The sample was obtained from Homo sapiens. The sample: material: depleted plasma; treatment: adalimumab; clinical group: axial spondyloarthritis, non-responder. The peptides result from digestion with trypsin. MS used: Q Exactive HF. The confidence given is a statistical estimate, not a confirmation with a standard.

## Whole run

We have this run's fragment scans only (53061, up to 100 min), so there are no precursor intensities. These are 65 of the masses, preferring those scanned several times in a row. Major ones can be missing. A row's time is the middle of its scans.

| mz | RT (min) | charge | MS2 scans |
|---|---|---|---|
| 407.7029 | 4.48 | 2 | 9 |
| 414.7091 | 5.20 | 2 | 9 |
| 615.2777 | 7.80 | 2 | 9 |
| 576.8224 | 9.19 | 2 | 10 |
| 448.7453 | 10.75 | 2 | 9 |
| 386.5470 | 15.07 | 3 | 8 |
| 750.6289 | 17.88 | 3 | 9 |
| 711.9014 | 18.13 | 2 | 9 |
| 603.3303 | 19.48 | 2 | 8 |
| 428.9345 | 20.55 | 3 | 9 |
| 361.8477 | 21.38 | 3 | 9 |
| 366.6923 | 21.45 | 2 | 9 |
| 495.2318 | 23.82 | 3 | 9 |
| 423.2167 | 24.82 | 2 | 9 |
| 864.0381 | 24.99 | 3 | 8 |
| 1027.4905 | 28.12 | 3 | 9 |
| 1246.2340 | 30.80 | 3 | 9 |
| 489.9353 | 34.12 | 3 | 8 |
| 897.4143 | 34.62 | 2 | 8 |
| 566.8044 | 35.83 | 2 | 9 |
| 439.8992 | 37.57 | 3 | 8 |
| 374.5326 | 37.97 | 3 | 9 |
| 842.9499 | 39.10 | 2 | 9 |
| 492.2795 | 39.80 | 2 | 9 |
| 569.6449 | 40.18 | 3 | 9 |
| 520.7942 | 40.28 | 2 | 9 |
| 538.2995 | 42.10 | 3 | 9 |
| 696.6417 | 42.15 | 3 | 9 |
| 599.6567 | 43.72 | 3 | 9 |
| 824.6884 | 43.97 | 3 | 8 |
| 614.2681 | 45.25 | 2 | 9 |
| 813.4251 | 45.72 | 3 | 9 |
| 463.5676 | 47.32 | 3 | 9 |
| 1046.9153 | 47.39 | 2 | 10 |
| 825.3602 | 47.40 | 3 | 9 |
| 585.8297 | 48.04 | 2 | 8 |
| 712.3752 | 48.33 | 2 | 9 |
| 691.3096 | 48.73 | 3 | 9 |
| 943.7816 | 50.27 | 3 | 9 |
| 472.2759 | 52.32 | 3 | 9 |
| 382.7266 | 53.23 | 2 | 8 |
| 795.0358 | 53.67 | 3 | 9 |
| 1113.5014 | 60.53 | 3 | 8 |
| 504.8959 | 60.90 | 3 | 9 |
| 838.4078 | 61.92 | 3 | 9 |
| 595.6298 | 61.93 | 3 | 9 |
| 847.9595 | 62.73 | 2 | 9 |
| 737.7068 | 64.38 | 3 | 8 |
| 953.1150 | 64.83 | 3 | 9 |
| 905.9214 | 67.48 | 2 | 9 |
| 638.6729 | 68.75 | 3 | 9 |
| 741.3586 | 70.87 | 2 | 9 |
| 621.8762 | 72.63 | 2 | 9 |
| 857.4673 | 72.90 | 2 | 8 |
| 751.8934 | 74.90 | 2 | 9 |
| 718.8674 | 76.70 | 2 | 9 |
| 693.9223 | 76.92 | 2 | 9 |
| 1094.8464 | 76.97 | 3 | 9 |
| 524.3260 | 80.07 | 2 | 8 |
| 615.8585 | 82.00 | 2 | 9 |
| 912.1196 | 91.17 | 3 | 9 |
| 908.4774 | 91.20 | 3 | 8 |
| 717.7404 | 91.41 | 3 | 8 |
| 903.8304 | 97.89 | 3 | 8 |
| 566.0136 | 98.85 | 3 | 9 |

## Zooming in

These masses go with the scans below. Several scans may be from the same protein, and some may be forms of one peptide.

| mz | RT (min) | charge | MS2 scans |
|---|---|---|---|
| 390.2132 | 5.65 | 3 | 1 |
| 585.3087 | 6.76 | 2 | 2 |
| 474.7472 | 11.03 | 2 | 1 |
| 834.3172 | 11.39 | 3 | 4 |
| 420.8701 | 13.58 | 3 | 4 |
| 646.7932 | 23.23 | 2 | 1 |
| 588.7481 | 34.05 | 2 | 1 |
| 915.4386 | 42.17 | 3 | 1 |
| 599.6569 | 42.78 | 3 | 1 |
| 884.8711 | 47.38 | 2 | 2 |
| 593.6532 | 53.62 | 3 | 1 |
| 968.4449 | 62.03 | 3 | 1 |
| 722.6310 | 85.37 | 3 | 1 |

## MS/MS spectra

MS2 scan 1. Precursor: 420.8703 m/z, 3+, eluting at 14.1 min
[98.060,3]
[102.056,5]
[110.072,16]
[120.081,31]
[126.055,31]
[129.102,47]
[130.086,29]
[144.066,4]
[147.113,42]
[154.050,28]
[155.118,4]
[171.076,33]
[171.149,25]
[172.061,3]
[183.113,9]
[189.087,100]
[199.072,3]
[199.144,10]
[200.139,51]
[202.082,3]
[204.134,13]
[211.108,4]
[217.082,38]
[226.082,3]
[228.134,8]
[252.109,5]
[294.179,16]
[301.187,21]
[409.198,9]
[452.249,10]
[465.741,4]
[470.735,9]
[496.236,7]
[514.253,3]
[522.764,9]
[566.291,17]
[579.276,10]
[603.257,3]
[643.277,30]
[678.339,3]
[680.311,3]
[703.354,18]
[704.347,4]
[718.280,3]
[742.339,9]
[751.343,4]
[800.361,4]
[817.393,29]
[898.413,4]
Ion assignments:
* 147.113 = y1
* 294.179 = y2
* 183.113 = y3++
* 452.249 = y4
* 566.291 = y5
* 703.354 = y6
* 817.393 = y7
* 409.198 = y7++
* 465.741 = y8++
* 522.764 = y9++
* 217.082 = b2
* 129.102 = y1-H2O
* 130.086 = y1-NH3
* 800.361 = y7-NH3
* 514.253 = y9-NH3++
* 199.072 = b2-H2O
* 189.087 = a2
* 200.139 = internal NI-CO
* 202.082 = internal NS
* 228.134 = internal NI
* 252.109 = internal NH
* 102.056 = imm. E
* 110.072 = imm. H
* 120.081 = imm. F
Sequence: SENINHNSAFK (0.99)
Source protein: Complement component C6 (C6, P13671)

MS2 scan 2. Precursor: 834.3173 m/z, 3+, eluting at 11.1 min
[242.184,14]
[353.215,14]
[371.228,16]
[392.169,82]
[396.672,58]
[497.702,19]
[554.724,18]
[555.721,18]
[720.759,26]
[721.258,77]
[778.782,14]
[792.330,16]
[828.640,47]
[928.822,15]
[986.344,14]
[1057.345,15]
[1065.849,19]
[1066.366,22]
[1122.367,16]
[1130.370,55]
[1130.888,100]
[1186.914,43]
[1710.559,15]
Ion assignments:
* 392.169 = y3
* 792.330 = y6
* 396.672 = y6++
* 497.702 = y8++
* 554.724 = y9++
* 720.759 = y12++
* 928.822 = y16++
* 1065.849 = y18++
* 1130.370 = y19++
* 1186.914 = y20++
* 242.184 = b2
* 371.228 = b3
* 1057.345 = y18-NH3++
* 353.215 = b3-H2O
* 828.640 = precursor-NH3+++
Sequence: KLEC(cam)NGEN(deam)DC(cam)GDNSDERDC(cam)GR (0.35); alternatively KLEC(cam)NGENDC(cam)GDN(deam)SDERDC(cam)GR (0.30); alternatively KLEC(cam)N(deam)GENDC(cam)GDNSDERDC(cam)GR (0.10)
Source protein: Complement component C6 (C6, P13671), if the peptide is right

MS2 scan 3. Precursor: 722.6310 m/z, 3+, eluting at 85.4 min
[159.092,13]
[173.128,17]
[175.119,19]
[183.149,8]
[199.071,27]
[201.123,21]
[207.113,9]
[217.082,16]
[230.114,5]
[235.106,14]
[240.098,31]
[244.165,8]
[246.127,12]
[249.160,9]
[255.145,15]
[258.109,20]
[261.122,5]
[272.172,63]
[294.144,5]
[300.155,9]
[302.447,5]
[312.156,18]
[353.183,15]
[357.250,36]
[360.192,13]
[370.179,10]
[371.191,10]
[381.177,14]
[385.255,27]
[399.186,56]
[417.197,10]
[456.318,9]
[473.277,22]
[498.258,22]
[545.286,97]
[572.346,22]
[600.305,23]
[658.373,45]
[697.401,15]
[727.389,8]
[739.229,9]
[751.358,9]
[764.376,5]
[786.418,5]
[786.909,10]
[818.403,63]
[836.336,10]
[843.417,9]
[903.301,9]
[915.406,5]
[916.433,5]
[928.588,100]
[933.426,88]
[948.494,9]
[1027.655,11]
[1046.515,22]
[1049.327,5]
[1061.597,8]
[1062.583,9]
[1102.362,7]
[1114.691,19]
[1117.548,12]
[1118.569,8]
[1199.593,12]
Ion assignments:
* 175.119 = y1
* 272.172 = y2
* 385.255 = y3
* 545.286 = y4
* 658.373 = y5
* 818.403 = y6
* 933.426 = y7
* 1046.515 = y8
* 1117.548 = y9
* 258.109 = b2
* 371.191 = b3
* 1049.327 = b8
* 255.145 = y2-NH3
* 915.406 = y7-H2O
* 240.098 = b2-H2O
* 353.183 = b3-H2O
* 739.229 = b6-H2O
* 1102.362 = b9-H2O
* 230.114 = a2
* 300.155 = internal ALD
Sequence: EQLGEFYEALDC(cam)LC(cam)IPR plus an iron(III) ion in place of three protons (+52.911 Da), site not determined (0.90)
Source protein: Alpha-1-acid glycoprotein 2 (ORM2, P19652)

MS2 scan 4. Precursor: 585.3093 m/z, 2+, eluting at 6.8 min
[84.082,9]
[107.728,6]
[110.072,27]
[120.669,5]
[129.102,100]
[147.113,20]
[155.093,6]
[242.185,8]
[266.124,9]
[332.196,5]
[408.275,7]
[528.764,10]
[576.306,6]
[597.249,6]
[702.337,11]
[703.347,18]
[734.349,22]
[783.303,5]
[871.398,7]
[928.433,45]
Ion assignments:
* 147.113 = y1
* 332.196 = y3
* 734.349 = y6
* 871.398 = y7
* 928.433 = y8
* 528.764 = y9++
* 242.185 = b2
* 129.102 = y1-H2O
* 576.306 = precursor-H2O++
* 84.082 = imm. K-NH3
* 110.072 = imm. H
Sequence: LKGHC(cam)Q(deam)LGQK (0.80); alternatively LKGHC(cam)QLGQ(deam)K (0.20)
Source protein: Complement component C6 (C6, P13671)

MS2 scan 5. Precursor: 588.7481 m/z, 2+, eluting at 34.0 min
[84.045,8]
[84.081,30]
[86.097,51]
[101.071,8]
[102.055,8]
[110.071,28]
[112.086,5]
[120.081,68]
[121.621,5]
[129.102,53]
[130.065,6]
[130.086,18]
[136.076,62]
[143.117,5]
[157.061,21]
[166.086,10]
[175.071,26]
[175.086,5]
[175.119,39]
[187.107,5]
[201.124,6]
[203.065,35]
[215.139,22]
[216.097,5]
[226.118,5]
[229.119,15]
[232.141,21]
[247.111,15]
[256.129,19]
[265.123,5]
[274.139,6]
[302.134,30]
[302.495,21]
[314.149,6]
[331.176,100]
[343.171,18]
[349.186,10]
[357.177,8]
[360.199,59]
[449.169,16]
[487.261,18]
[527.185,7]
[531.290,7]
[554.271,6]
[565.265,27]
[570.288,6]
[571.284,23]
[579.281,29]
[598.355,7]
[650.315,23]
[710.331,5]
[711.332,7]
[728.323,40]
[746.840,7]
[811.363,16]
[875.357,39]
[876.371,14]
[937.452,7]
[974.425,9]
Ion assignments:
* 349.186 = y2
* 565.265 = y4
* 728.323 = y5
* 875.357 = y6
* 974.425 = y7
* 203.065 = b2
* 302.134 = b3
* 449.169 = b4
* 129.102 = y1-H2O
* 130.086 = y1-NH3
* 331.176 = y2-H2O
* 811.363 = y6-CH4SO
* 175.071 = a2
* 274.139 = a3
* 84.081 = imm. K-NH3
* 136.076 = imm. Y
Sequence: SDVM(ox)YTDW(ox)K (0.75)
Source protein: Alpha-1-acid glycoprotein 2 (ORM2, P19652), if the peptide is right

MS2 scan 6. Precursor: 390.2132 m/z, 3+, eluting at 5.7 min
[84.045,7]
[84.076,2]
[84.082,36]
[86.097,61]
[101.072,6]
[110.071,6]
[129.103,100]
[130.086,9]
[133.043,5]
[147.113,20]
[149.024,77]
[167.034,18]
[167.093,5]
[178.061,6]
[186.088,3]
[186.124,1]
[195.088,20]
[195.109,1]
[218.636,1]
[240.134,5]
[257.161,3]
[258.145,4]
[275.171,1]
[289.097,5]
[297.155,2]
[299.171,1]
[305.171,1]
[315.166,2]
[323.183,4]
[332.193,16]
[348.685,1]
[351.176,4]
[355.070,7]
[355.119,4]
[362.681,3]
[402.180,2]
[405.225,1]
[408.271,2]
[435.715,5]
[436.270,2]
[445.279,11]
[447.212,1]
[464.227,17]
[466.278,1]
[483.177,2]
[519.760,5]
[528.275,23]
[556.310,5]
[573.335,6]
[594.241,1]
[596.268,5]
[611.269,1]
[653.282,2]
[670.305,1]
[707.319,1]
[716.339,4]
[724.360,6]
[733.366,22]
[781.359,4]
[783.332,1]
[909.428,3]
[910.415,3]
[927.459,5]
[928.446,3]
Ion assignments:
* 147.113 = y1
* 275.171 = y2
* 332.193 = y3
* 445.279 = y4
* 573.335 = y5
* 733.366 = y6
* 435.715 = y7++
* 464.227 = y8++
* 528.275 = y9++
* 436.270 = b4
* 218.636 = b4++
* 724.360 = b6
* 362.681 = b6++
* 129.103 = y1-H2O
* 130.086 = y1-NH3
* 257.161 = y2-H2O
* 258.145 = y2-NH3
* 315.166 = y3-NH3
* 556.310 = y5-NH3
* 716.339 = y6-NH3
* 910.415 = y8-NH3
* 519.760 = y9-NH3++
* 408.271 = a4
* 167.093 = internal GH-CO
* 186.088 = internal GQ
* 186.124 = internal KG
* 195.088 = internal GH
* 289.097 = internal C(cam)Q
* 299.171 = internal QLG
* 323.183 = internal KGH
* 355.119 = internal GHC(cam)
* 402.180 = internal C(cam)QL
* 483.177 = internal GHC(cam)Q
* 84.045 = imm. Q-NH3
* 84.082 = imm. K-NH3
* 86.097 = imm. L/I
* 101.072 = imm. Q
* 110.071 = imm. H
* 133.043 = imm. C(cam)
Sequence: LKGHC(cam)QLGQK (0.99)
Source protein: Complement component C6 (C6, P13671)

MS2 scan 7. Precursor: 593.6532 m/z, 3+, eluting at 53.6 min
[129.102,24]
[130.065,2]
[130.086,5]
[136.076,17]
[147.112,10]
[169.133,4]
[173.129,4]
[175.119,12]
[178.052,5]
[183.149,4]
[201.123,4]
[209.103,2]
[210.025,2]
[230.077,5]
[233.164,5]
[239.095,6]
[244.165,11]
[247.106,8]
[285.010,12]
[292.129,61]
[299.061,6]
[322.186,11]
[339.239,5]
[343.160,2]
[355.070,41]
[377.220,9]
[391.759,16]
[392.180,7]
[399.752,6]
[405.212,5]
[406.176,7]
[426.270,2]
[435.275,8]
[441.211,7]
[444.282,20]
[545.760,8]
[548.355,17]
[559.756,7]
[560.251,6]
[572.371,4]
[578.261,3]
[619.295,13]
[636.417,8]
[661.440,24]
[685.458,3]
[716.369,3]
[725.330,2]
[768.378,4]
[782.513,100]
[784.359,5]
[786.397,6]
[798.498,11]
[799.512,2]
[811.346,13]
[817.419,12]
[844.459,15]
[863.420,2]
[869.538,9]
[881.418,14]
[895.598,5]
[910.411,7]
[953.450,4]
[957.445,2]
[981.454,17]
Ion assignments:
* 175.119 = y1
* 435.275 = y3
* 548.355 = y4
* 661.440 = y5
* 798.498 = y6
* 399.752 = y6++
* 869.538 = y7
* 811.346 = b7
* 406.176 = b7++
* 910.411 = b8
* 981.454 = b9
* 559.756 = b10++
* 247.106 = a2
* 322.186 = internal AHL
* 136.076 = imm. Y
Sequence: YE(-h2o)GGREHVAHLLFLR (0.40); alternatively YEGGRE(-h2o)HVAHLLFLR (0.40)
Source protein: Alpha-1-acid glycoprotein 2 (ORM2, P19652)

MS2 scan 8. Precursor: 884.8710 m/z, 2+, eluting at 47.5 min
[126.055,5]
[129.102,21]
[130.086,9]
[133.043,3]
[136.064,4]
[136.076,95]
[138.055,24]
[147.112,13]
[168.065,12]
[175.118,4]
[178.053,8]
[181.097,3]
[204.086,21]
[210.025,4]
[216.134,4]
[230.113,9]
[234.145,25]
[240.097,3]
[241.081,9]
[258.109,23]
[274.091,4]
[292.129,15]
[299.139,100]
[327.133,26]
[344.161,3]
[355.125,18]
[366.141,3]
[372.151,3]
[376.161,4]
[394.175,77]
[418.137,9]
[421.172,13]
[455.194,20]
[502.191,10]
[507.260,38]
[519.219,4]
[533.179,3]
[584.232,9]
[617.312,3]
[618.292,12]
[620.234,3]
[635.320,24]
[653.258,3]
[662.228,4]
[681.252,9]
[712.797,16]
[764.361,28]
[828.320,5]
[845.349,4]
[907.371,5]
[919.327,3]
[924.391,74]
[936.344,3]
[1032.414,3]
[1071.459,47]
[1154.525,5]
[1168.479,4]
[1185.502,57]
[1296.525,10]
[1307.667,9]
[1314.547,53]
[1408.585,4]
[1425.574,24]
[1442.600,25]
Ion assignments:
* 147.112 = y1
* 234.145 = y2
* 394.175 = y3
* 507.260 = y4
* 635.320 = y5
* 764.361 = y6
* 924.391 = y7
* 1071.459 = y8
* 1185.502 = y9
* 1314.547 = y10
* 1442.600 = y11
* 327.133 = b2
* 455.194 = b3
* 584.232 = b4
* 845.349 = b6
* 129.102 = y1-H2O
* 130.086 = y1-NH3
* 216.134 = y2-H2O
* 376.161 = y3-H2O
* 617.312 = y5-H2O
* 618.292 = y5-NH3
* 907.371 = y7-NH3
* 1168.479 = y9-NH3
* 1296.525 = y10-H2O
* 1425.574 = y11-NH3
* 712.797 = y11-H2O++
* 681.252 = b5-NH3
* 828.320 = b6-NH3
* 299.139 = a2
* 230.113 = internal QE-CO
* 240.097 = internal QE-H2O
* 258.109 = internal QE
* 292.129 = internal YQ
* 372.151 = internal QEN
* 418.137 = internal C(cam)EQ
* 421.172 = internal YQE
* 519.219 = internal QENF
* 133.043 = imm. C(cam)
* 136.076 = imm. Y
Sequence: YYQENFC(cam)EQIC(cam)SK (0.99)
Source protein: Complement component C6 (C6, P13671)

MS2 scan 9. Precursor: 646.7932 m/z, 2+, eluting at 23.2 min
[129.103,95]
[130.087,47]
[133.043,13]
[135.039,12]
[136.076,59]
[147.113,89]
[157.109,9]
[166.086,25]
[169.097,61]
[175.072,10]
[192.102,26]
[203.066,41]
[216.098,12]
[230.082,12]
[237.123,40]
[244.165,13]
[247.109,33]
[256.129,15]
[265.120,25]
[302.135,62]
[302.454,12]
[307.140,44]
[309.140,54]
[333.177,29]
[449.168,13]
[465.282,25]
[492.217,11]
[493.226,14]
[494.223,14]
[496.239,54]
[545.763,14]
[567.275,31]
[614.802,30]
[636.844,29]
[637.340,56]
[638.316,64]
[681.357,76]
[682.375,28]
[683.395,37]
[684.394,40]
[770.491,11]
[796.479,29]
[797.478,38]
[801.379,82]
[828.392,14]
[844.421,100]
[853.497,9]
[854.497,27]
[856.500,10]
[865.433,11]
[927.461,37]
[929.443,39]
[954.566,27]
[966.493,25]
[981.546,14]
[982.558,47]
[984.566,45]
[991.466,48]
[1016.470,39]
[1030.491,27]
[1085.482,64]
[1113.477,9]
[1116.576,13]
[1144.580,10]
Ion assignments:
* 147.113 = y1
* 465.282 = y3
* 681.357 = y5
* 844.421 = y6
* 545.763 = y8++
* 203.066 = b2
* 302.135 = b3
* 449.168 = b4
* 129.103 = y1-H2O
* 130.087 = y1-NH3
* 927.461 = y7-CH4SO
* 175.072 = a2
* 136.076 = imm. Y
Sequence: SDVM(ox)YTDW(kyn)KK (0.90)
Source protein: Alpha-1-acid glycoprotein 2 (ORM2, P19652)

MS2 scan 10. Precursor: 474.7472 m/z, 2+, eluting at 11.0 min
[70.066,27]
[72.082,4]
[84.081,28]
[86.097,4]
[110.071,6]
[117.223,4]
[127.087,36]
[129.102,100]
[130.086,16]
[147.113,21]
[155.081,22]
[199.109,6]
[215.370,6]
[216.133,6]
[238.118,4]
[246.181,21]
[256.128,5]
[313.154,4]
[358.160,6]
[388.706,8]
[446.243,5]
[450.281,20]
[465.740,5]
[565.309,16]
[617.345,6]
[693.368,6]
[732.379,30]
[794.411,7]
Ion assignments:
* 147.113 = y1
* 450.281 = y3
* 565.309 = y4
* 693.368 = y5
* 794.411 = y6
* 446.243 = y7++
* 155.081 = b2
* 256.128 = b3
* 129.102 = y1-H2O
* 130.086 = y1-NH3
* 388.706 = y6-H2O++
* 238.118 = b3-H2O
* 127.087 = a2
* 465.740 = precursor-H2O++
* 199.109 = internal PT
* 70.066 = imm. P
* 84.081 = imm. K-NH3
Sequence: GPTQDFRK (0.99)
Source protein: Pregnancy zone protein (PZP, P20742)

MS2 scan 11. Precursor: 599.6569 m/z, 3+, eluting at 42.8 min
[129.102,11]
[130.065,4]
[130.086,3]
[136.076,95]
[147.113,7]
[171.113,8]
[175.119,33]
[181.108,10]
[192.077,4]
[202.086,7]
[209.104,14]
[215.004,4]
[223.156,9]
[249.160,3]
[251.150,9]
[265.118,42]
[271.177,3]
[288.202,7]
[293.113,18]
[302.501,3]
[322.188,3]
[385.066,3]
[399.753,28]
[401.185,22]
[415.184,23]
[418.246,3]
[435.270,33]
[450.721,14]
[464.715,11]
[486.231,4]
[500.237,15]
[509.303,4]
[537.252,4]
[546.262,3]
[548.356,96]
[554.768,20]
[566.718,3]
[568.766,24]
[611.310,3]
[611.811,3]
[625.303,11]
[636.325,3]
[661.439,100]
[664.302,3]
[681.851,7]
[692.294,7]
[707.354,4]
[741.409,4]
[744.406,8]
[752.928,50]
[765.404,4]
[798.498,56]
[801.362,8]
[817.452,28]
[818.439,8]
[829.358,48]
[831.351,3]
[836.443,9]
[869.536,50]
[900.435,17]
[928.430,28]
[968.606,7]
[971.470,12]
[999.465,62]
Ion assignments:
* 175.119 = y1
* 288.202 = y2
* 435.270 = y3
* 548.356 = y4
* 661.439 = y5
* 798.498 = y6
* 399.753 = y6++
* 869.536 = y7
* 968.606 = y8
* 752.928 = y13++
* 817.452 = y14++
* 293.113 = b2
* 692.294 = b6
* 829.358 = b7
* 415.184 = b7++
* 928.430 = b8
* 464.715 = b8++
* 999.465 = b9
* 500.237 = b9++
* 568.766 = b10++
* 625.303 = b11++
* 681.851 = b12++
* 271.177 = y2-NH3
* 418.246 = y3-NH3
* 265.118 = a2
* 664.302 = a6
* 801.362 = a7
* 900.435 = a8
* 971.470 = a9
* 171.113 = internal VA
* 181.108 = internal AH-CO
* 209.104 = internal AH
* 223.156 = internal HL-CO
* 251.150 = internal HL
* 322.188 = internal AHL
* 136.076 = imm. Y
Sequence: YEGGREHVAHLLFLR (0.99)
Source protein: Alpha-1-acid glycoprotein 2 (ORM2, P19652)

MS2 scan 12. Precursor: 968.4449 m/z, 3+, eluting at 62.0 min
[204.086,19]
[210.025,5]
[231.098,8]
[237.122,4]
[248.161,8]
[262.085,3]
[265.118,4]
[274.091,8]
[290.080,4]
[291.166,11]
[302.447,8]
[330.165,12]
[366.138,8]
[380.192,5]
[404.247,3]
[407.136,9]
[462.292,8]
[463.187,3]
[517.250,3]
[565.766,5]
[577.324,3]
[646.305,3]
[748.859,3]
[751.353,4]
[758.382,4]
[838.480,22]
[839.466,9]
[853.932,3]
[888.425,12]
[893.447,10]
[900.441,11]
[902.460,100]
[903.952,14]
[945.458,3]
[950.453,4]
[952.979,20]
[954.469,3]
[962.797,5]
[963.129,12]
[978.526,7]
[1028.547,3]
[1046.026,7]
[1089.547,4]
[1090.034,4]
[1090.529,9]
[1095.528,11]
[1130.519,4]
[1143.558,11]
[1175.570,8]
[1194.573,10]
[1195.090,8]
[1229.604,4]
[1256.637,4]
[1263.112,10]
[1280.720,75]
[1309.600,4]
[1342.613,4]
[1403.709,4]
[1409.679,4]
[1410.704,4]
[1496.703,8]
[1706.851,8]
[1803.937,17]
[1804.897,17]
Ion assignments:
* 248.161 = y2
* 462.292 = y4
* 577.324 = y5
* 1095.528 = y9
* 1409.679 = y12
* 1496.703 = y13
* 748.859 = y13++
* 1706.851 = y15
* 853.932 = y15++
* 1803.937 = y16
* 902.460 = y16++
* 952.979 = y17++
* 1046.026 = y18++
* 1089.547 = y19++
* 1175.570 = y21++
* 265.118 = b2
* 893.447 = y16-H2O++
* 407.136 = b3-H2O
* 237.122 = a2
* 330.165 = internal DTL
Sequence: YTC(cam)QGN(deam)SWTPPISNSLTC(cam)EKDTLTK as its M+1 isotope (0.85)
Source protein: Complement component C6 (C6, P13671)

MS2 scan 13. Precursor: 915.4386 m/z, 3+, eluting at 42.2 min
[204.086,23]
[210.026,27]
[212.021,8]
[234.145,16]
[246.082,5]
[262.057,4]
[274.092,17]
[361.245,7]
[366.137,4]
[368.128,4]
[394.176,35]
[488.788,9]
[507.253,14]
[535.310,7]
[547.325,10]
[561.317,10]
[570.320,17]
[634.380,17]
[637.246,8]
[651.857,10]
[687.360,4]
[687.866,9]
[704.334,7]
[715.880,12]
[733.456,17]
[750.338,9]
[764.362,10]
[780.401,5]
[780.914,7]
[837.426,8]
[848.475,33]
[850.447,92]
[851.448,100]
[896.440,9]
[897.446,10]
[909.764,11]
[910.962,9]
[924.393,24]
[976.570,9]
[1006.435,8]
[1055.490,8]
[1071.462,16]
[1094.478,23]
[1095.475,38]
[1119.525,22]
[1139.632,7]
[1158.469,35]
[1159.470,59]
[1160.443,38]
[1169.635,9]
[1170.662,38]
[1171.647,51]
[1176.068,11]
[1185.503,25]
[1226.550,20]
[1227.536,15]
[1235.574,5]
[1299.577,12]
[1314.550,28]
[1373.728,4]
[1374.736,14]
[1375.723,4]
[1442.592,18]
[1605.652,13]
Relative to scan 8, this peptide measures about 975.57 Da heavier. Recurring here: that scan's y2, y3, y6, y7, y8, y9, y10 and y11.
Ion assignments:
* 234.145 = y2
* 394.176 = y3
* 764.362 = y6
* 924.393 = y7
* 1071.462 = y8
* 1185.503 = y9
* 1314.550 = y10
* 1442.592 = y11
* 1006.435 = y15++
* 535.310 = b4
* 634.380 = b5
* 848.475 = b7
* 976.570 = b8
* 488.788 = b8++
* 1139.632 = b9
* 570.320 = b9++
* 651.857 = b10++
* 715.880 = b11++
* 780.401 = b12++
* 837.426 = b13++
* 910.962 = b14++
* 1055.490 = b16++
* 1119.525 = b17++
* 1176.068 = b18++
* 561.317 = b9-H2O++
* 909.764 = precursor-NH3+++
Sequence: HRQIVVDKYYQENFC(cam)EQIC(cam)SK (0.99)
Source protein: Complement component C6 (C6, P13671)

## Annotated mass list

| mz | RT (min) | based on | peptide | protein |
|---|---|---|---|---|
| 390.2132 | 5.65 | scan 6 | LKGHC(cam)QLGQK | C6 |
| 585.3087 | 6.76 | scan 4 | LKGHC(cam)Q(deam)LGQK (site uncertain) | C6 |
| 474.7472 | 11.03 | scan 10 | GPTQDFRK | PZP |
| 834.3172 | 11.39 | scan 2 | KLEC(cam)NGEN(deam)DC(cam)GDNSDERDC(cam)GR (only a guess) | C6, if the peptide is right |
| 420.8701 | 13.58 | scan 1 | SENINHNSAFK | C6 |
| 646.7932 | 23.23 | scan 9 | SDVM(ox)YTDW(kyn)KK | ORM2 |
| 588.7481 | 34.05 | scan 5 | SDVM(ox)YTDW(ox)K (uncertain) | ORM2, if the peptide is right |
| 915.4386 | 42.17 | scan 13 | HRQIVVDKYYQENFC(cam)EQIC(cam)SK | C6 |
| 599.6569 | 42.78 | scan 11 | YEGGREHVAHLLFLR | ORM2 |
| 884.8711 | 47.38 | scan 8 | YYQENFC(cam)EQIC(cam)SK | C6 |
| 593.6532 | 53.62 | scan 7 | YE(-h2o)GGREHVAHLLFLR (site uncertain) | ORM2 |
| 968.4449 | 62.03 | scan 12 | YTC(cam)QGN(deam)SWTPPISNSLTC(cam)EKDTLTK as its M+1 isotope | C6 |
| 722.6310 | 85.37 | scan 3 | EQLGEFYEALDC(cam)LC(cam)IPR with an iron(III) ion in place of three protons (+52.911 Da) (unlocalised) | ORM2 |

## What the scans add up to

- Scans 1, 4, 6, 8, 12 and 13: 5 peptides of Complement component C6 (C6, P13671). These scans cover residues 47-67, 290-300 and 744-778 of its 934 residues. Scan 2 may belong here too.
- Scans 3, 7, 9 and 11: 3 peptides of Alpha-1-acid glycoprotein 2 (ORM2, P19652). These scans cover residues 109-123 and 154-180 of its 201 residues. Scan 5 may belong here too.